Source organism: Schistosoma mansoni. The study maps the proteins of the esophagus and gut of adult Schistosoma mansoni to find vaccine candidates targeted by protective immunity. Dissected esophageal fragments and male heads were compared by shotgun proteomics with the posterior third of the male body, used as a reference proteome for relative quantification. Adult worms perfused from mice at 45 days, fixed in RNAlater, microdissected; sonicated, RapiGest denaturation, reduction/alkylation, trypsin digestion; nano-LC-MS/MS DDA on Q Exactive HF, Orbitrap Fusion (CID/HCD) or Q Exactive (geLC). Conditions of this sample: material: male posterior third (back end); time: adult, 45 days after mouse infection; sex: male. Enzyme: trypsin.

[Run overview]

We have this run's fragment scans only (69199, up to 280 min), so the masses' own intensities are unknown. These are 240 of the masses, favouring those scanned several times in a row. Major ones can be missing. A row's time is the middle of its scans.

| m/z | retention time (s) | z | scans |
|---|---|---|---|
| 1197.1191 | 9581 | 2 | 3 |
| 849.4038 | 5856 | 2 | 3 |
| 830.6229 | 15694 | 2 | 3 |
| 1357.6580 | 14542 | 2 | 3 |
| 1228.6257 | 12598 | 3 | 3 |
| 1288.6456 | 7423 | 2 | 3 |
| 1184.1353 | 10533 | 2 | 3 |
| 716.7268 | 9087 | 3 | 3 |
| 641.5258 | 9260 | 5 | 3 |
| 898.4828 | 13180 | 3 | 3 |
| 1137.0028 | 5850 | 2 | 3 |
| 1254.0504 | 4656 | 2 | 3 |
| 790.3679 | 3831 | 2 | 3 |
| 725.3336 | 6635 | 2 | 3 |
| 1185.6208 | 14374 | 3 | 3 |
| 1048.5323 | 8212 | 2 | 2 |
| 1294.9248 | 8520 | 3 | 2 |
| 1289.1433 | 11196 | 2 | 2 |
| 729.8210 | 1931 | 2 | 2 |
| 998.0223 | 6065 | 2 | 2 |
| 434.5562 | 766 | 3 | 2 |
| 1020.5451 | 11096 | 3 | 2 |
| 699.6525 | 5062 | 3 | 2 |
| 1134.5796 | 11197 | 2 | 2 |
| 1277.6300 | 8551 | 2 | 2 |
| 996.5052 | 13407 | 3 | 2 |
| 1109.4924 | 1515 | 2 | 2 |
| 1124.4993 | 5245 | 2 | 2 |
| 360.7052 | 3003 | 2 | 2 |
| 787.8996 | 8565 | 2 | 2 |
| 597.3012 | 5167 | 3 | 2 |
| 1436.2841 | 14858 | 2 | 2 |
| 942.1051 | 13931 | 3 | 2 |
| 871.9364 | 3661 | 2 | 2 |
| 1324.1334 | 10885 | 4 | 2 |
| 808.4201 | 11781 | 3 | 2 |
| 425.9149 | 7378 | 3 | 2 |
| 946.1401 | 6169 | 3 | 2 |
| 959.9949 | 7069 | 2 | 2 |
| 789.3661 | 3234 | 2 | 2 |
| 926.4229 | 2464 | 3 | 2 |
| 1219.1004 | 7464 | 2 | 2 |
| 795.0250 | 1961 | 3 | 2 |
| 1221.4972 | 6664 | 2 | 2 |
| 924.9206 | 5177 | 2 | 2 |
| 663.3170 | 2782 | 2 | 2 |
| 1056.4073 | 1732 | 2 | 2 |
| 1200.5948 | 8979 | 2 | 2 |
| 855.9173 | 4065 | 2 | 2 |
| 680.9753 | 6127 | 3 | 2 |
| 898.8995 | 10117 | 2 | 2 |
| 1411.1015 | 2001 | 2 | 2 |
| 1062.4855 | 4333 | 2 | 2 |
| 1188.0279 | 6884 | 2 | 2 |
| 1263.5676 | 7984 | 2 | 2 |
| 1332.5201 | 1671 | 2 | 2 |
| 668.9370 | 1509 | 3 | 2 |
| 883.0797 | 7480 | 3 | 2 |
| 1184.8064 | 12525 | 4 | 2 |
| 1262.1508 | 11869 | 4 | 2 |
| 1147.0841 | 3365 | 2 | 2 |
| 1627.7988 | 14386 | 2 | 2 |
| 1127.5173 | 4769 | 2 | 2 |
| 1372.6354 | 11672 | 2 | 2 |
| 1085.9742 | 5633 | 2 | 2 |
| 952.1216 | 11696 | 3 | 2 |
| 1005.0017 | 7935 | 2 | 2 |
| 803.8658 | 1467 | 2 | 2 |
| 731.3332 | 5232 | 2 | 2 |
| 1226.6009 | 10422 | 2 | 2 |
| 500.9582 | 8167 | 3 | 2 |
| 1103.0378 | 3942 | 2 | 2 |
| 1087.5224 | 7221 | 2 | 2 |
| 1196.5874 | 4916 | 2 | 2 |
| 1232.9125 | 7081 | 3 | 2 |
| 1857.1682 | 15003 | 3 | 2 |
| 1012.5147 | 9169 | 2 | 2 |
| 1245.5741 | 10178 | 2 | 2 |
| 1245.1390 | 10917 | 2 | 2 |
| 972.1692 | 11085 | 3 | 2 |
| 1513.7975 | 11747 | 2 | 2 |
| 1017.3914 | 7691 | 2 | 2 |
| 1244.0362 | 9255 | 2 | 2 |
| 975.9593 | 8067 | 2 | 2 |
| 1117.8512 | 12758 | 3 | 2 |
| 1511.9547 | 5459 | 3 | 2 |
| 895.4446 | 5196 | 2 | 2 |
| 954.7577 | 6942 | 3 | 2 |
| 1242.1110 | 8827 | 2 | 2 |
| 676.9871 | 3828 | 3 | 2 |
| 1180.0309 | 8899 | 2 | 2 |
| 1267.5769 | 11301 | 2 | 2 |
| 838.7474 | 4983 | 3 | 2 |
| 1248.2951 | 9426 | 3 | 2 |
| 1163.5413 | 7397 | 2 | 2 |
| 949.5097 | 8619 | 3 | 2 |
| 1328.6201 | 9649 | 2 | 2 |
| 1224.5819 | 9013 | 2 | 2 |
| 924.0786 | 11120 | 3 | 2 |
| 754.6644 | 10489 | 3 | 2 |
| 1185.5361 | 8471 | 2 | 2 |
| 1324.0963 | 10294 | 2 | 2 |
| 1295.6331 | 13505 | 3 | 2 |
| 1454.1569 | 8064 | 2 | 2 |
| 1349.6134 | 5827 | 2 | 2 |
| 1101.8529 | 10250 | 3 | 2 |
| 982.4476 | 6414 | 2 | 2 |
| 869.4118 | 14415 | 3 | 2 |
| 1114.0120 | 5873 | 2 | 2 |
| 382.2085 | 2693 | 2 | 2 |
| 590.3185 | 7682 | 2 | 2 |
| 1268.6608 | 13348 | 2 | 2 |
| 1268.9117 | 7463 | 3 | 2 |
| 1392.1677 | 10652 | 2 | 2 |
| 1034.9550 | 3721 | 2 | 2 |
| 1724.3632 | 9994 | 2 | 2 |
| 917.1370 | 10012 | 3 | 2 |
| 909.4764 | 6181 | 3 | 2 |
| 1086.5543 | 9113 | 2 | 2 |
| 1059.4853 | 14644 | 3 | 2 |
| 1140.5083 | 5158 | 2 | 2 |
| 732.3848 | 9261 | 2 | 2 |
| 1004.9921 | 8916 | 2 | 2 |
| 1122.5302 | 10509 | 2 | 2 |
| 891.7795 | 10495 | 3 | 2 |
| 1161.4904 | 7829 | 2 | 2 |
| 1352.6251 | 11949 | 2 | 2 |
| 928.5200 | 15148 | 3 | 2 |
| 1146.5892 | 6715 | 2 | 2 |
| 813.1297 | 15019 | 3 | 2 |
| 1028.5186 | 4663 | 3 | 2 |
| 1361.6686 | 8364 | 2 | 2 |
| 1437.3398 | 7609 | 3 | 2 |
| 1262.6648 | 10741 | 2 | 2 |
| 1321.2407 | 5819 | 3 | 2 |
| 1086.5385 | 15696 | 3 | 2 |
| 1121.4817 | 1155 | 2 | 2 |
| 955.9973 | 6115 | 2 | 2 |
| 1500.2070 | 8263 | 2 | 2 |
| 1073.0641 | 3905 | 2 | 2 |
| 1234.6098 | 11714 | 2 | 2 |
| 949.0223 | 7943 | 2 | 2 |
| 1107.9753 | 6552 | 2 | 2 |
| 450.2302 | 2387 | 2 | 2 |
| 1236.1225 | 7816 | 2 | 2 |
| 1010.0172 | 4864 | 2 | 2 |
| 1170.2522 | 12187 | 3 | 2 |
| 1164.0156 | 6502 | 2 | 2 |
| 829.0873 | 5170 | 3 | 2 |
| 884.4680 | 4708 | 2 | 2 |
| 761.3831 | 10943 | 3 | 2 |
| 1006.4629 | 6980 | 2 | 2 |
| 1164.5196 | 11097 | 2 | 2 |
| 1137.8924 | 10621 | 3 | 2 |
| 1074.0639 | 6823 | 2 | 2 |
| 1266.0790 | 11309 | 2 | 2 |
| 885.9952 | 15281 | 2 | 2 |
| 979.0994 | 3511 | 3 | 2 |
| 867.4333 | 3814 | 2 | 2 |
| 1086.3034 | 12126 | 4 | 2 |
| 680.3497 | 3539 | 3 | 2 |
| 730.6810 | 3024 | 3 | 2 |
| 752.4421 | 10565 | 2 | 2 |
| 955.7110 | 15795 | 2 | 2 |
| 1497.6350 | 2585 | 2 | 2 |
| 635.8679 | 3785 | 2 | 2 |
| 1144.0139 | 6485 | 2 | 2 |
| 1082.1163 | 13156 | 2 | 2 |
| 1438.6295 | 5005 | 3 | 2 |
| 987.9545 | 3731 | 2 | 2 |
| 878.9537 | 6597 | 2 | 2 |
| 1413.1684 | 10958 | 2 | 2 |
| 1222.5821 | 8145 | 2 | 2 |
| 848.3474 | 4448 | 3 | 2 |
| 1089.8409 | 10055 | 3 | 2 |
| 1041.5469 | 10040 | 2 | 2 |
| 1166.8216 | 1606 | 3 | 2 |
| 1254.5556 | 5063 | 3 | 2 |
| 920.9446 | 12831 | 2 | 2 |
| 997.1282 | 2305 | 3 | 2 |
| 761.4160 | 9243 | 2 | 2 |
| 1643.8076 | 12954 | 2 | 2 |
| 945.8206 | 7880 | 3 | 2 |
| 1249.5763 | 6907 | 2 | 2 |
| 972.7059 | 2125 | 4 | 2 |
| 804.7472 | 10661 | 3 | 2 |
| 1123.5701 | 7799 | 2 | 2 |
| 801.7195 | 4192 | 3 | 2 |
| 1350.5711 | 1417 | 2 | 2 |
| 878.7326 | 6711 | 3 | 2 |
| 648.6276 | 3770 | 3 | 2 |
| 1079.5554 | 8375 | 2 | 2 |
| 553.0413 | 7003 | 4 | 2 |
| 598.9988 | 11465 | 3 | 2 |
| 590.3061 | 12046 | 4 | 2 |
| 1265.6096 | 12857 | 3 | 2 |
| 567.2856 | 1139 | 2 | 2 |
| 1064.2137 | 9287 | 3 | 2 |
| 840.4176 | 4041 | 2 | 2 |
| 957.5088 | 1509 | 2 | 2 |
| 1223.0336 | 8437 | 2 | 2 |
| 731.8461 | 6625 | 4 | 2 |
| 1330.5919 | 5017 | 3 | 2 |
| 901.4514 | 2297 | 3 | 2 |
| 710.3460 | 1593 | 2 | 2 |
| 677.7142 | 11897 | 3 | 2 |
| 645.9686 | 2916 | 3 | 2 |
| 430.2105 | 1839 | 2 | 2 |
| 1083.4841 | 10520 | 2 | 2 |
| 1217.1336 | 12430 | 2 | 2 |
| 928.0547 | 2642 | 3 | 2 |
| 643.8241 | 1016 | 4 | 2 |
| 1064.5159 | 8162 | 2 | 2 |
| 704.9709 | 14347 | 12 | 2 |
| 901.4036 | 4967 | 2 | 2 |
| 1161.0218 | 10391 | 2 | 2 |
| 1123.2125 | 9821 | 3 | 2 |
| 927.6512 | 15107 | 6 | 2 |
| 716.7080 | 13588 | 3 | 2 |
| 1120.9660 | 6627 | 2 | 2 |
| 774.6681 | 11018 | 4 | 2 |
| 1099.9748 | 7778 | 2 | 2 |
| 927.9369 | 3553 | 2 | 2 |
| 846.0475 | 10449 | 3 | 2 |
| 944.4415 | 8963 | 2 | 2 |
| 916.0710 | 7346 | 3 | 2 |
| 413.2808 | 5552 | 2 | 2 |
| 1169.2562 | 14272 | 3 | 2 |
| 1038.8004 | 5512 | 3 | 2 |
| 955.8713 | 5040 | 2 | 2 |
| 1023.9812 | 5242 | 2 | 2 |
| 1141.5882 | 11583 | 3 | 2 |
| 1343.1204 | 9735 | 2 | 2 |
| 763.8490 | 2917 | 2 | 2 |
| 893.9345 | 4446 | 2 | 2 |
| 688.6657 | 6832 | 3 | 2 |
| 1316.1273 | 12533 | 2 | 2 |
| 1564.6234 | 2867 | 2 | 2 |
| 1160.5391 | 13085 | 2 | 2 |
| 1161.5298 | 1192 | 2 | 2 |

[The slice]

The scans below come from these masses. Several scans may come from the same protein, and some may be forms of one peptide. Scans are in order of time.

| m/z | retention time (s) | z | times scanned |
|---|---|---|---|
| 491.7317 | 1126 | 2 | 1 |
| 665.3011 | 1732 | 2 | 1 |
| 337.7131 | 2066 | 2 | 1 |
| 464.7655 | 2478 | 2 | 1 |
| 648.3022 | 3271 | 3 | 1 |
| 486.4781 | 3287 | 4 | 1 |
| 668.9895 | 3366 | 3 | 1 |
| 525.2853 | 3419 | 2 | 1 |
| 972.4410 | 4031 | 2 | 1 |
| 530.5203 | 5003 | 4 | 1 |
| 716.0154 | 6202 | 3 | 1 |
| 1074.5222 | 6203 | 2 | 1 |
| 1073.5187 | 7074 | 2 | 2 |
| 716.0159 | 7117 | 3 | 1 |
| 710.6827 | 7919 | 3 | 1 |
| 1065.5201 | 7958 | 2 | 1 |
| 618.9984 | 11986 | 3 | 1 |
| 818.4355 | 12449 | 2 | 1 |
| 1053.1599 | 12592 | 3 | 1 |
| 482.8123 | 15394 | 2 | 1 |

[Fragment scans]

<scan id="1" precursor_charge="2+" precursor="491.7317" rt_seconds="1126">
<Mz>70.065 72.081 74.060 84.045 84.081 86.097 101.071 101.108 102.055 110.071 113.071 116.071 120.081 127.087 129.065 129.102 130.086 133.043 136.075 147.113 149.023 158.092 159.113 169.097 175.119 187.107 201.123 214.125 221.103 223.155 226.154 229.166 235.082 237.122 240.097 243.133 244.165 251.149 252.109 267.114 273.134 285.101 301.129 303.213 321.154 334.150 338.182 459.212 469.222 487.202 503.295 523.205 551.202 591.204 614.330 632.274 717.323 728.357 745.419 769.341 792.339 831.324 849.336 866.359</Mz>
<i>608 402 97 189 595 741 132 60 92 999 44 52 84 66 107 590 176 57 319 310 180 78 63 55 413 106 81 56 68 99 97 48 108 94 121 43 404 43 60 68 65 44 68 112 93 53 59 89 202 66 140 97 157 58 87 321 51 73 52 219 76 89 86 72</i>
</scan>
Top candidate: VNHYMYR
Probability: 0.99
Could also be: n/a
From: Tetraspanin (A0A3Q0KDF8)
Ions assigned:
72.081	imm. V
110.071	imm. H
136.075	imm. Y
158.092	y1-NH3
175.119	y1
321.154	y2-NH3
334.150	b3-NH3
338.182	y2
469.222	y3
769.341	y5
866.359	y6-NH3

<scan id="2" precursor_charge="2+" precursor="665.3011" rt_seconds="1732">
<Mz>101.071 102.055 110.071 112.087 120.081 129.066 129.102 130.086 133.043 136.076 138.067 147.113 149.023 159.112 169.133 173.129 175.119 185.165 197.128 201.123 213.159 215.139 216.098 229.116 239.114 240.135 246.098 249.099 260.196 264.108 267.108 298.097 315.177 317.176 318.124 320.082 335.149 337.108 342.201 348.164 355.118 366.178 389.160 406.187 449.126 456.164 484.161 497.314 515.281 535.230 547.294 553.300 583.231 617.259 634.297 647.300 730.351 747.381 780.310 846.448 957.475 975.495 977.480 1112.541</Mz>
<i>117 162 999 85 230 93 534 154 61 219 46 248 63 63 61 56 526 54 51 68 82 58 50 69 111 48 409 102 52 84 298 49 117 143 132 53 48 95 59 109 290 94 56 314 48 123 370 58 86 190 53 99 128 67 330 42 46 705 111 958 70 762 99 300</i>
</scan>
Top candidate: GC(cam)HEVLVEAC(cam)R
Probability: 0.90
Could also be: n/a
From: Tetraspanin (A0A3Q0KDF8)
Ions assigned:
102.055	imm. E
110.071	imm. H
112.087	imm. R-NH3
133.043	imm. C(cam)
175.119	y1
185.165	internal VL-CO
201.123	internal EV-CO
213.159	internal VL
229.116	internal EV
239.114	internal HE-CO
249.099	internal HE-H2O
267.108	internal HE
298.097	internal C(cam)H
318.124	y2-NH3
335.149	y2
337.108	b3-H2O
342.201	internal EVL
348.164	internal HEV-H2O
355.118	b3
366.178	internal HEV
389.160	y3-NH3
406.187	y3
456.164	a4
484.161	b4
535.230	y4
583.231	b5
634.297	y5
730.351	y6-NH3
747.381	y6
846.448	y7
957.475	y8-H2O
975.495	y8
1112.541	y9

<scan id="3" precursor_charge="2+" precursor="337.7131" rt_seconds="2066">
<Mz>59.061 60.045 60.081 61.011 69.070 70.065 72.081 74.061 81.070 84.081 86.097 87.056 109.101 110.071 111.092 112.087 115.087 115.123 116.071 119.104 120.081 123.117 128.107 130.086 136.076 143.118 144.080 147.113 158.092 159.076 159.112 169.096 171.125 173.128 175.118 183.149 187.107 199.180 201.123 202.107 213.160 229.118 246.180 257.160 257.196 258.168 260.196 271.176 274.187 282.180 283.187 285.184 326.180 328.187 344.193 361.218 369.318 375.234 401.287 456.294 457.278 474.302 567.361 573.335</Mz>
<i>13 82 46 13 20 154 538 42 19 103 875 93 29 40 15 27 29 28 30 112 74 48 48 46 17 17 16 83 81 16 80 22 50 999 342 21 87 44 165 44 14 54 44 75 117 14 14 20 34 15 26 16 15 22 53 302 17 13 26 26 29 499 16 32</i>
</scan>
Top candidate: SAAKVAK
Probability: 0.80
Could also be: n/a
From: Elongation factor 1-alpha (G4VAD2), if the peptide is right
Ions assigned:
60.045	a1
72.081	imm. V
84.081	imm. K-NH3
130.086	y1-NH3
147.113	y1
159.076	b2
201.123	y2-NH3
457.278	b5

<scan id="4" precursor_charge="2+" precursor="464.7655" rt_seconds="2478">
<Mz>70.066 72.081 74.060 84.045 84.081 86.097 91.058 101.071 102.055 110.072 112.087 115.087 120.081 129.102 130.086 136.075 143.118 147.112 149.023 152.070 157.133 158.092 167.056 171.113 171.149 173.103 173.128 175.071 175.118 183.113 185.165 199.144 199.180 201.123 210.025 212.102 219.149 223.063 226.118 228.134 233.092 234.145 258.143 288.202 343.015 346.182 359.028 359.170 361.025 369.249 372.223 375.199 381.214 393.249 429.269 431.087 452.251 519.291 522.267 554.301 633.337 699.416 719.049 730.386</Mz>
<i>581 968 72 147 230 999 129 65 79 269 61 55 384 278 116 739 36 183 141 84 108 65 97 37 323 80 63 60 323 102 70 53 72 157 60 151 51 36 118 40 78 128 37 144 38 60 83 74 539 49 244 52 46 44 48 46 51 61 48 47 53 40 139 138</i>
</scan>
Top candidate: VVPNFPQK
Probability: 0.99
Could also be: n/a
From: Adenine phosphoribosyltransferase (G4VQJ4)
Ions assigned:
70.066	imm. P
72.081	imm. V
84.045	imm. Q-NH3
84.081	imm. K-NH3
101.071	imm. Q
120.081	imm. F
129.102	y1-H2O
130.086	y1-NH3
147.112	y1
171.149	a2
199.144	b2
258.143	y2-NH3
359.170	internal PNF
372.223	y3
519.291	y4
633.337	y5
730.386	y6

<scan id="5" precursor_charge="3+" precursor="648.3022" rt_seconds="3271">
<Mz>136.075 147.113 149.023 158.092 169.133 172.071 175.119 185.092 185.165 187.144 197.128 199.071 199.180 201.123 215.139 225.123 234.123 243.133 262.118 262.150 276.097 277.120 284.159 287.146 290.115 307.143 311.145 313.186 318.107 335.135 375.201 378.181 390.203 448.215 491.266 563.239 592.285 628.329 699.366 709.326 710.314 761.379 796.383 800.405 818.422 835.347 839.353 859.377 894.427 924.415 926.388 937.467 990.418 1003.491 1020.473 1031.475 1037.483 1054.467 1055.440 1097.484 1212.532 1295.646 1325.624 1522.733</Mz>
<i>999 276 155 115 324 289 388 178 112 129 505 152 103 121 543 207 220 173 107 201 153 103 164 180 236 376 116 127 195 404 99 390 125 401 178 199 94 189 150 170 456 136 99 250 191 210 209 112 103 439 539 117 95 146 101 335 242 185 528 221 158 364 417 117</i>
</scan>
Top candidate: NGYSPVLDC(cam)HTAHIAC(cam)K
Probability: 0.99
Could also be: n/a
From: Elongation factor 1-alpha (G4VAD2)
Ions assigned:
136.075	imm. Y
147.113	y1
172.071	b2
284.159	internal SPV
290.115	y2-NH3
307.143	y2
318.107	b3-NH3
335.135	b3
378.181	y3
491.266	y4
563.239	b10-H2O^2+
628.329	y5
699.366	y6
761.379	y13^2+
796.383	y14-NH3^2+
800.405	y7
937.467	y8
1097.484	y9
1212.532	y10
1325.624	y11

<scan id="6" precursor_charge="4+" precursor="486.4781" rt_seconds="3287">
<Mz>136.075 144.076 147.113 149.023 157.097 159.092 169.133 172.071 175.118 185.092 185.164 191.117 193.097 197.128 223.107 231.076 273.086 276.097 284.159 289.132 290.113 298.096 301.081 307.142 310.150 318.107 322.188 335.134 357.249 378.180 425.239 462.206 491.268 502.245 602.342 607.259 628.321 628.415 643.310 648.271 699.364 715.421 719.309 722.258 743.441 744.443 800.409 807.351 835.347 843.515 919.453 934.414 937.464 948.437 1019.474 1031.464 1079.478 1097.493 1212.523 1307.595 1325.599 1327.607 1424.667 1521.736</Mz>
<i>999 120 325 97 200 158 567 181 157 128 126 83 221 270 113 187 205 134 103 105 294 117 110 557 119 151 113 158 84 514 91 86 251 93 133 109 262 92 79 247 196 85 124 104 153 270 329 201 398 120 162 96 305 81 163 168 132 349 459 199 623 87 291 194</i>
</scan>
Same neutral mass as scan 5, in a different charge state and at about the same time. Recurring here: scan 5's y4, y5, y6, y7, y8, y9, y10 and y11.
Top candidate: NGYSPVLDC(cam)HTAHIAC(cam)K
Probability: 0.99
Could also be: n/a
From: Elongation factor 1-alpha (G4VAD2)
Ions assigned:
136.075	imm. Y
144.076	a2
147.113	y1
157.097	internal SP-CO
169.133	internal PV-CO
172.071	b2
185.092	internal SP
197.128	internal PV
284.159	internal SPV
289.132	y2-H2O
290.113	y2-NH3
298.096	internal C(cam)H
307.142	y2
310.150	internal HTA
318.107	b3-NH3
322.188	internal AHI
335.134	b3
378.180	y3
425.239	internal PVLD
491.268	y4
628.321	y5
699.364	y6
800.409	y7
919.453	y8-H2O
937.464	y8
1079.478	y9-H2O
1097.493	y9
1212.523	y10
1307.595	y11-H2O
1325.599	y11
1424.667	y12
1521.736	y13

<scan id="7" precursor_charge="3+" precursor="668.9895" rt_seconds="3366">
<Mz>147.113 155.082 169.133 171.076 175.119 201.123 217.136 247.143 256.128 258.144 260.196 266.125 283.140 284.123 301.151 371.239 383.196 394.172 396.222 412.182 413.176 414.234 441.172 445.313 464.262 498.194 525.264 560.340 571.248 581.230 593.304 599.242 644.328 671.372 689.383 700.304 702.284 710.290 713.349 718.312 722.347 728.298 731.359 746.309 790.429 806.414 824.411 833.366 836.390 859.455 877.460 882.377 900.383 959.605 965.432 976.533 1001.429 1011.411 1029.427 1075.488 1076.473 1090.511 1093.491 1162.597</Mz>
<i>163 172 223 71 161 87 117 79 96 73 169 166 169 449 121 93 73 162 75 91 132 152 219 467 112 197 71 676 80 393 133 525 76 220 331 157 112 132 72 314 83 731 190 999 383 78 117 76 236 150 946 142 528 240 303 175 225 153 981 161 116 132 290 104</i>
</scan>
Top candidate: no peptide assigned

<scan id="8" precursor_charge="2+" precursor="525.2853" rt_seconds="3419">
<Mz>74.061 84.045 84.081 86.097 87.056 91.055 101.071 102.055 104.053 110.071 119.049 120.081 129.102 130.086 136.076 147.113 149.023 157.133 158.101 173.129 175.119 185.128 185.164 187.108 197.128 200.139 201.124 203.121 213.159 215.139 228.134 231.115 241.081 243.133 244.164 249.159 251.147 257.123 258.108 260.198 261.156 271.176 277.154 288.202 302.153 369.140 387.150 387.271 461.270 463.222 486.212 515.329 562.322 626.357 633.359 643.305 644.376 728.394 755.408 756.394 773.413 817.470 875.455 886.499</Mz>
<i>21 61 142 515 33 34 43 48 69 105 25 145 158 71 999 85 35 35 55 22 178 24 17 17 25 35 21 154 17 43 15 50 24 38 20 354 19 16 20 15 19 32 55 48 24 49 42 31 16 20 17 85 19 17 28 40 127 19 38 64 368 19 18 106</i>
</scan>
Top candidate: YLEEQVIR
Probability: 0.99
Could also be: n/a
From: Tetraspanin (A0A3Q0KDF8)
Ions assigned:
84.045	imm. E-H2O
86.097	imm. L/I
101.071	imm. Q
102.055	imm. E
136.076	imm. Y
175.119	y1
185.164	internal VI-CO
200.139	internal QV-CO
213.159	internal VI
215.139	internal LE-CO
228.134	internal QV
243.133	internal LE
249.159	a2
258.108	internal EQ
271.176	y2-NH3
277.154	b2
288.202	y2
369.140	internal EEQ-H2O
387.150	internal EEQ
387.271	y3
515.329	y4
626.357	y5-H2O
644.376	y5
755.408	y6-H2O
756.394	y6-NH3
773.413	y6
875.455	b7
886.499	y7
Apparently also in the isolation window: MVALATSNLK (2+, m/z 524.30): y1 147.113, b2 231.115, y2 260.198, b3 302.153, y4 461.270, y5 562.322, y6 633.359

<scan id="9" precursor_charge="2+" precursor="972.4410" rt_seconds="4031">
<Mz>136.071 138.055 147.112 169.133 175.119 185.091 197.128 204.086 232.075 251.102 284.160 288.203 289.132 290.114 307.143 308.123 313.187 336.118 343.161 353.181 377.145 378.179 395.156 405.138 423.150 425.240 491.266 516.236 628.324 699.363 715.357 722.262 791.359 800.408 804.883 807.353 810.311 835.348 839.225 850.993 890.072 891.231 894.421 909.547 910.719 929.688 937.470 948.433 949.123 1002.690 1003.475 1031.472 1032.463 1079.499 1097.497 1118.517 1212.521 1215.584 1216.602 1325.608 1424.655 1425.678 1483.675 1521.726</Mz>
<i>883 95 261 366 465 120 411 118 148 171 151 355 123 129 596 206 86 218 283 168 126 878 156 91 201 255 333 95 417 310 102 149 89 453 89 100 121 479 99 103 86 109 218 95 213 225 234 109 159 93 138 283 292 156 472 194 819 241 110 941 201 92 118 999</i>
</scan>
Compared with scan 5, the neutral mass is about 0.98 Da heavier. The peaks in common include that scan's y4, y5, y6, y7, y8, y9, y10 and y11. Moved by the same mass: that scan's b3 to 336.118.
Top candidate: N(deam)GYSPVLDC(cam)HTAHIAC(cam)K
Probability: 0.95
Could also be: n/a
From: Elongation factor 1-alpha (G4VAD2)
Ions assigned:
147.112	y1
169.133	internal PV-CO
185.091	internal SP
197.128	internal PV
232.075	internal AC(cam)
251.102	internal YS
284.160	internal SPV
289.132	y2-H2O
290.114	y2-NH3
307.143	y2
308.123	a3
336.118	b3
378.179	y3
395.156	a4
405.138	b4-H2O
423.150	b4
425.240	internal PVLD
491.266	y4
628.324	y5
699.363	y6
800.408	y7
804.883	y14^2+
937.470	y8
1097.497	y9
1212.521	y10
1325.608	y11
1521.726	y13

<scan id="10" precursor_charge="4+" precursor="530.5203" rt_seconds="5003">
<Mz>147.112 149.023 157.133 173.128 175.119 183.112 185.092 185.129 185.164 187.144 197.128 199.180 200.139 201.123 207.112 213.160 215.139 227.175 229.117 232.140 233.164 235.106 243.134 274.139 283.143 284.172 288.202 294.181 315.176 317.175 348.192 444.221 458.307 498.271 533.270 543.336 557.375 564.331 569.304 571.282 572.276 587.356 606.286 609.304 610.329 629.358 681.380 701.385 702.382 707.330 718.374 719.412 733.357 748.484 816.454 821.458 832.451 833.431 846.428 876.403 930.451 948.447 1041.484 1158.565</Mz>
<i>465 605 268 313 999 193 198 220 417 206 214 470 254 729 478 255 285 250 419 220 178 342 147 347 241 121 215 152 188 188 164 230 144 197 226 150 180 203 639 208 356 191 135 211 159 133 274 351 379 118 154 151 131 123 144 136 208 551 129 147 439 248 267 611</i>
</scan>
Top candidate: AYLIEANSVVENDHFNKR
Probability: 0.90
Could also be: n/a
From: Choline/ethanolamine kinase (A0A5K4F018)
Ions assigned:
175.119	y1
207.112	a2
235.106	b2
348.192	b3
564.331	y4
701.385	y5
930.451	y7
1041.484	y8-H2O
1158.565	y9

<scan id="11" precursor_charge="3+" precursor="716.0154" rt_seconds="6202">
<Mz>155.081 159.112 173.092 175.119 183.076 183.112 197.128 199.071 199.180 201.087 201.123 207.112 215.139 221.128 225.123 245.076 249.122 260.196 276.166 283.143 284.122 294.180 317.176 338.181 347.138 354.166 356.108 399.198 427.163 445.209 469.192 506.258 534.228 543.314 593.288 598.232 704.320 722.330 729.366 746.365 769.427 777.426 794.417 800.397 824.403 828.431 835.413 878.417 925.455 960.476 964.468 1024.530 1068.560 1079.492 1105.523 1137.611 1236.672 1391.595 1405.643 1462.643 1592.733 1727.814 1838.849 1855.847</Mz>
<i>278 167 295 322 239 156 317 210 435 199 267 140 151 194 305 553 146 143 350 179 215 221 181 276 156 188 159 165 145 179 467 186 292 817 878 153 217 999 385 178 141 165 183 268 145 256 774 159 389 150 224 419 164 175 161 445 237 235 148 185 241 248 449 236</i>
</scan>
Top candidate: EAESFM(ox)AQVIVMNHPGEIK
Probability: 0.90
Could also be: n/a
From: Elongation factor 1-alpha (G4VAD2)
Ions assigned:
173.092	a2
183.076	b2-H2O
201.087	b2
260.196	y2
284.122	internal PGE
347.138	internal M(ox)AQ
543.314	y5
794.417	y7
925.455	y8
964.468	y17-H2O^2+
1024.530	y9
1137.611	y10
1236.672	y11

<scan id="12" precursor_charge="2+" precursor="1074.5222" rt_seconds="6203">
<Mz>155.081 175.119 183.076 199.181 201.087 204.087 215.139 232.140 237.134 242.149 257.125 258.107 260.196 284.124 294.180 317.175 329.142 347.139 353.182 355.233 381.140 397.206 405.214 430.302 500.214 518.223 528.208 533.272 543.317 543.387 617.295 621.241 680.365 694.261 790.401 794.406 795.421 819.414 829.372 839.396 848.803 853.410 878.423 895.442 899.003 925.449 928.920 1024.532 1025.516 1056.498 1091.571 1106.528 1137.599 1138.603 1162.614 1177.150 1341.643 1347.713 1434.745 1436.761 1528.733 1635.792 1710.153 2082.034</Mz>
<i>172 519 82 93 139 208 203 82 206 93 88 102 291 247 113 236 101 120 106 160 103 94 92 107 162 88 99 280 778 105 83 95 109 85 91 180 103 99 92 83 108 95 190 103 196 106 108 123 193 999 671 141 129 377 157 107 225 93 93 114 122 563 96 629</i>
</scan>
Top candidate: EAESFM(ox)AQVIVMNHPGEIK selected as M+2
Probability: 0.80
Could also be: EAESFM(ox)AQ(deam)VIVMNHPGEIK selected as M+1 [0.05]
Deamidation and a 13C precursor both add about 1 Da.
From: Elongation factor 1-alpha (G4VAD2)
Ions assigned (best match):
183.076	b2-H2O
201.087	b2
260.196	y2
543.317	y5
680.365	y6
794.406	y7
925.449	y8
1024.532	y9
1137.599	y10
1138.603	y10 isotope
1347.713	y12-NH3

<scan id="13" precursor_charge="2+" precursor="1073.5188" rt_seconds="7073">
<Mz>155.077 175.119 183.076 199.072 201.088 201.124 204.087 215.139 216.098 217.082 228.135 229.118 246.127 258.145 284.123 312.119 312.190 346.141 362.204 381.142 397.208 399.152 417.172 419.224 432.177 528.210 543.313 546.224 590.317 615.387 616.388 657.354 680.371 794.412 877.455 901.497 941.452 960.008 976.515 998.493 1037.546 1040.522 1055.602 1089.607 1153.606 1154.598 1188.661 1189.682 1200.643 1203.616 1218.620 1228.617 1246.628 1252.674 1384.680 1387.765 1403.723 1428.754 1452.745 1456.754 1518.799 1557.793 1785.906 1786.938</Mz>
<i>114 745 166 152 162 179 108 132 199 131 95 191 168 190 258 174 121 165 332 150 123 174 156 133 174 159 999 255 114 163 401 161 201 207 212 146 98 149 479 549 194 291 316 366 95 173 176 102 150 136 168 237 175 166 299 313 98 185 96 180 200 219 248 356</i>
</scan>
Same neutral mass as scan 11, in a different charge state, but 15 min later. A modification may sit on another residue here, which would move the fragments between the two sites. Recurring here: scan 11's b2, y5 and y7.
Top candidate: EAESFMAQVIVM(ox)NHPGEIK
Probability: 0.90
Could also be: n/a
From: Elongation factor 1-alpha (G4VAD2)
Ions assigned:
183.076	b2-H2O
201.088	b2
284.123	internal PGE
312.119	b3-H2O
397.208	internal PGEI
399.152	b4-H2O
543.313	y5
546.224	b5-H2O
680.371	y6
794.412	y7
877.455	y8-CH4SO
941.452	y8
1040.522	y9
1089.607	y10-CH4SO
1153.606	y10
1252.674	y11
1387.765	y13-CH4SO

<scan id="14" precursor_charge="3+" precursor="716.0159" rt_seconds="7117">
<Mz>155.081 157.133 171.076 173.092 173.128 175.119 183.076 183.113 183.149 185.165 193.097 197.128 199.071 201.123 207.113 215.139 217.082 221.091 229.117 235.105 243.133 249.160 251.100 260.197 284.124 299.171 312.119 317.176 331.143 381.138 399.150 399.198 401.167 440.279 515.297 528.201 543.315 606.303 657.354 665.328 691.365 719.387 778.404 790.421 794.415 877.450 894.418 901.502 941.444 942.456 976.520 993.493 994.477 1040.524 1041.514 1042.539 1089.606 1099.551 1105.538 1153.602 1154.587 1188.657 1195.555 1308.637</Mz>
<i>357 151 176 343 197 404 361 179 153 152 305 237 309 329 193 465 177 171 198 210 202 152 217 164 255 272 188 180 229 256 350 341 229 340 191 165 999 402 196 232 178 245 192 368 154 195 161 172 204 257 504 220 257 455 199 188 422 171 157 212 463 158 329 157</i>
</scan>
Same precursor as scan 11, but 15 min later. A modification may sit on another residue here, which would move the fragments between the two sites. The peaks in common include that scan's y2, y5 and y7.
Top candidate: EAESFMAQVIVM(ox)NHPGEIK
Probability: 0.90
Could also be: n/a
From: Elongation factor 1-alpha (G4VAD2)
Ions assigned:
173.092	a2
183.076	b2-H2O
260.197	y2
284.124	internal PGE
299.171	internal AQV
312.119	b3-H2O
331.143	internal MAQ
399.150	b4-H2O
543.315	y5
606.303	y16^3+
794.415	y7
877.450	y8-CH4SO
941.444	y8
976.520	y9-CH4SO
1040.524	y9
1089.606	y10-CH4SO
1153.602	y10

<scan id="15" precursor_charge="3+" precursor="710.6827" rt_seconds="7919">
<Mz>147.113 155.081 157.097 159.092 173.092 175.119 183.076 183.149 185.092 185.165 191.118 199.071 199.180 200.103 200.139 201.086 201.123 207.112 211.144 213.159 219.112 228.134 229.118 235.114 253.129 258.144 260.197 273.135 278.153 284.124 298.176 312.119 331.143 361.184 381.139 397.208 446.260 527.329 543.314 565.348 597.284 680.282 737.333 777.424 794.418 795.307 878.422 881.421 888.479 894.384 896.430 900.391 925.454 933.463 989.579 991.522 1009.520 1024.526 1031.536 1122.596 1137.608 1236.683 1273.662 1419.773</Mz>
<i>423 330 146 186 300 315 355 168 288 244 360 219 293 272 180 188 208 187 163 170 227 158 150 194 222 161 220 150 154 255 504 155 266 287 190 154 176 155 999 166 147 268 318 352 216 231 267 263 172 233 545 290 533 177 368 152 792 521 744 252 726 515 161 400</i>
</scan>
Against scan 13, this peptide measures about 16.00 Da lighter. Shared peaks include that scan's b2, y5 and y7. Shifted by that mass: that scan's y8 to 925.454, y9 to 1024.526, y10 to 1137.608, y11 to 1236.683.
Top candidate: EAESFMAQVIVMNHPGEIK
Probability: 0.99
Could also be: n/a
From: Elongation factor 1-alpha (G4VAD2)
Ions assigned:
147.113	y1
173.092	a2
183.076	b2-H2O
201.086	b2
260.197	y2
284.124	internal PGE
312.119	b3-H2O
331.143	internal MAQ
397.208	internal PGEI
446.260	y4
543.314	y5
794.418	y7
925.454	y8
1024.526	y9
1137.608	y10
1236.683	y11

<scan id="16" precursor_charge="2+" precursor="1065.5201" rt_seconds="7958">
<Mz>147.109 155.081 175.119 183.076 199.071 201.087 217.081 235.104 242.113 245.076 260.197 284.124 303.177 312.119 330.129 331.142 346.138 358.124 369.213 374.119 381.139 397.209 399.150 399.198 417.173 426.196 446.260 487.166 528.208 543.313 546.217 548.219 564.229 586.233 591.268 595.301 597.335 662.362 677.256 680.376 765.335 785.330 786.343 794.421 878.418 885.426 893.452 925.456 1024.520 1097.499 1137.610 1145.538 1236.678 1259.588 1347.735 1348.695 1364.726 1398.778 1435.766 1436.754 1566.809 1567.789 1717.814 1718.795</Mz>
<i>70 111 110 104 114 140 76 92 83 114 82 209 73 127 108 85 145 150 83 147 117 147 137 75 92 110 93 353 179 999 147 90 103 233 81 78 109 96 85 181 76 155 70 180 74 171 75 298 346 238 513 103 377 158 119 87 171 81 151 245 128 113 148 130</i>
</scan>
The same neutral mass as scan 15, in a different charge state. Recurring here: that scan's y2, y4, y5, y7, y8, y9, y10 and y11.
Top candidate: EAESFMAQVIVMNHPGEIK
Probability: 0.99
Could also be: n/a
From: Elongation factor 1-alpha (G4VAD2)
Ions assigned:
155.081	internal PG
183.076	b2-H2O
199.071	internal ES-H2O
201.087	b2
217.081	internal ES
260.197	y2
284.124	internal PGE
312.119	b3-H2O
330.129	b3
331.142	internal MAQ
397.209	internal PGEI
399.150	b4-H2O
446.260	y4
543.313	y5
546.217	b5-H2O
564.229	b5
662.362	y6-H2O
677.256	b6-H2O
680.376	y6
794.421	y7
925.456	y8
1024.520	y9
1137.610	y10
1236.678	y11
1364.726	y12
1435.766	y13
1566.809	y14

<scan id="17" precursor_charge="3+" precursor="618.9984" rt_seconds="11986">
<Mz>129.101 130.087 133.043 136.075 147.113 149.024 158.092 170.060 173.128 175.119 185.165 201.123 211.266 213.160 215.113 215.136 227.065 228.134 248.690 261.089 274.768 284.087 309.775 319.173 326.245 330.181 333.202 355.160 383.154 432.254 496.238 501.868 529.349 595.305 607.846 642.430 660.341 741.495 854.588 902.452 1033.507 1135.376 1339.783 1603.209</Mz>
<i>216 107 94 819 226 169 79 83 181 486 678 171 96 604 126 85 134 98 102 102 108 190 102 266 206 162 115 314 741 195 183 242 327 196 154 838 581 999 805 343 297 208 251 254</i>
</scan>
Top candidate: VLFSLVYMELNNLSGR
Probability: 0.90
Could also be: n/a
From: Adenine phosphoribosyltransferase (G4VQJ4)
Ions assigned:
136.075	imm. Y
158.092	y1-NH3
175.119	y1
185.165	a2
213.160	b2
215.113	y2-NH3
319.173	y3
432.254	y4
660.341	y6
902.452	y8
1033.507	y9

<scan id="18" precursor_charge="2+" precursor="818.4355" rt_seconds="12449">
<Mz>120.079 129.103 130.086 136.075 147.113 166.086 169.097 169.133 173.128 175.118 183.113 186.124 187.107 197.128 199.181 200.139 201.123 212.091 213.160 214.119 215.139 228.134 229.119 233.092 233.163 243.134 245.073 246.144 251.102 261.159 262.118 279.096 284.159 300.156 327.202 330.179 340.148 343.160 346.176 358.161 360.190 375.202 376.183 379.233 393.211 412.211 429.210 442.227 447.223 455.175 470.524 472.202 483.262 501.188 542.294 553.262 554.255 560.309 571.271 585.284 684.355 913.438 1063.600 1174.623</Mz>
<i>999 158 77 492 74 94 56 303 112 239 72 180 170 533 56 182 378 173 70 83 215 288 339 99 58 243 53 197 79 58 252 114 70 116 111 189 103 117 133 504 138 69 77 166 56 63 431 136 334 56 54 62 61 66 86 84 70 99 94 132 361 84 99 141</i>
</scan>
Top candidate: LEDLNVPVYSLFNI
Probability: 0.90
Could also be: n/a
From: Adenine phosphoribosyltransferase (G4VQJ4)
Ions assigned:
120.079	imm. F
136.075	imm. Y
215.139	a2
228.134	y2-H2O
229.119	y2-NH3
243.134	b2
246.144	y2
327.202	internal LNV
340.148	b3-H2O
343.160	internal DLN
358.161	b3
360.190	internal PVY
375.202	y3-H2O
376.183	y3-NH3
393.211	y3
442.227	internal DLNV
447.223	internal PVYS
472.202	internal EDLN
560.309	internal PVYSL
585.284	b5
684.355	b6

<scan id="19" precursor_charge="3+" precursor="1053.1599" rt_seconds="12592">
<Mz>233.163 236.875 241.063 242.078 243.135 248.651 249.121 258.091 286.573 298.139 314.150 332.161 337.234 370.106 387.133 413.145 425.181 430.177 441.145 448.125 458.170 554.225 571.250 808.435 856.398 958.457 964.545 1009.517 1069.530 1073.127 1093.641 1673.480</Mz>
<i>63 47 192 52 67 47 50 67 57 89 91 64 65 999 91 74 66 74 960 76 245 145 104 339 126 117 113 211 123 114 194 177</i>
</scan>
Top candidate: unknown

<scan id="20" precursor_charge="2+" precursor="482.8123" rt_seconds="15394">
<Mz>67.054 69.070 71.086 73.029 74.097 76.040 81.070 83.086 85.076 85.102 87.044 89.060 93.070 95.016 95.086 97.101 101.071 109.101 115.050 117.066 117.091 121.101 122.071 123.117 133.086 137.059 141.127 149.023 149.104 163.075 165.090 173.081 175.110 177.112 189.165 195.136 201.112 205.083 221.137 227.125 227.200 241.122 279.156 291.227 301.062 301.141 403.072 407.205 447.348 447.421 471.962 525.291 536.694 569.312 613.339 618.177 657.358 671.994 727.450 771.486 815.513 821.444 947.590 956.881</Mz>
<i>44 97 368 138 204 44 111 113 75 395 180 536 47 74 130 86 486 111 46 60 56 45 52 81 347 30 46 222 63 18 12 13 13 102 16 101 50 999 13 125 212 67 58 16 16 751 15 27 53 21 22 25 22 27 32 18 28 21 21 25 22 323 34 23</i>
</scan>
Top candidate: no confident match

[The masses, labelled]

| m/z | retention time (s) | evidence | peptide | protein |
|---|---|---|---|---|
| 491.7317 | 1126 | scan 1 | VNHYMYR | Tetraspanin (A0A3Q0KDF8) |
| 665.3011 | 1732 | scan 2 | GC(cam)HEVLVEAC(cam)R | Tetraspanin (A0A3Q0KDF8) |
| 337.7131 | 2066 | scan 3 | SAAKVAK (uncertain) | Elongation factor 1-alpha (G4VAD2), if the peptide is right |
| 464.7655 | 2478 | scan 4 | VVPNFPQK | Adenine phosphoribosyltransferase (G4VQJ4) |
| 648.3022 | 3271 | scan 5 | NGYSPVLDC(cam)HTAHIAC(cam)K | Elongation factor 1-alpha (G4VAD2) |
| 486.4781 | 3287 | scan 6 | NGYSPVLDC(cam)HTAHIAC(cam)K | Elongation factor 1-alpha (G4VAD2) |
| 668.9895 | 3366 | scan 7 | unknown | - |
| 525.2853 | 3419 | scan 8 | YLEEQVIR | Tetraspanin (A0A3Q0KDF8) |
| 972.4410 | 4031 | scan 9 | N(deam)GYSPVLDC(cam)HTAHIAC(cam)K | Elongation factor 1-alpha (G4VAD2) |
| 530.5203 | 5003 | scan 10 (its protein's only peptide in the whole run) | AYLIEANSVVENDHFNKR | Choline/ethanolamine kinase (A0A5K4F018) (rests on one peptide) |
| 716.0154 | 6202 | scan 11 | EAESFM(ox)AQVIVMNHPGEIK | Elongation factor 1-alpha (G4VAD2) |
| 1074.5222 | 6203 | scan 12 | EAESFM(ox)AQVIVMNHPGEIK selected as M+2 (uncertain) | Elongation factor 1-alpha (G4VAD2) |
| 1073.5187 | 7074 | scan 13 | EAESFMAQVIVM(ox)NHPGEIK | Elongation factor 1-alpha (G4VAD2) |
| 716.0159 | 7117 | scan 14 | EAESFMAQVIVM(ox)NHPGEIK | Elongation factor 1-alpha (G4VAD2) |
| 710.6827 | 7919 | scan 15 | EAESFMAQVIVMNHPGEIK | Elongation factor 1-alpha (G4VAD2) |
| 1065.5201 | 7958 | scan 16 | EAESFMAQVIVMNHPGEIK | Elongation factor 1-alpha (G4VAD2) |
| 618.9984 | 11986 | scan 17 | VLFSLVYMELNNLSGR | Adenine phosphoribosyltransferase (G4VQJ4) |
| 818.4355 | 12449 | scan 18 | LEDLNVPVYSLFNI | Adenine phosphoribosyltransferase (G4VQJ4) |
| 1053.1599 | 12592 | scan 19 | unknown | - |
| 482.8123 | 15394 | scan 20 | unknown | - |

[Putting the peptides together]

- Scans 1, 2 and 8: 3 peptides of Tetraspanin (A0A3Q0KDF8). These scans cover residues 115-129 and 182-192 of its 227 residues.
- Scans 4, 17 and 18: 3 peptides of Adenine phosphoribosyltransferase (G4VQJ4). These scans cover residues 17-24, 155-170 and 173-186 of its 186 residues.
- Scans 5, 6, 9, 11, 12, 13, 14, 15 and 16: 2 peptides of Elongation factor 1-alpha (G4VAD2). These scans cover residues 340-375 of its 465 residues. Scan 3 may belong here too.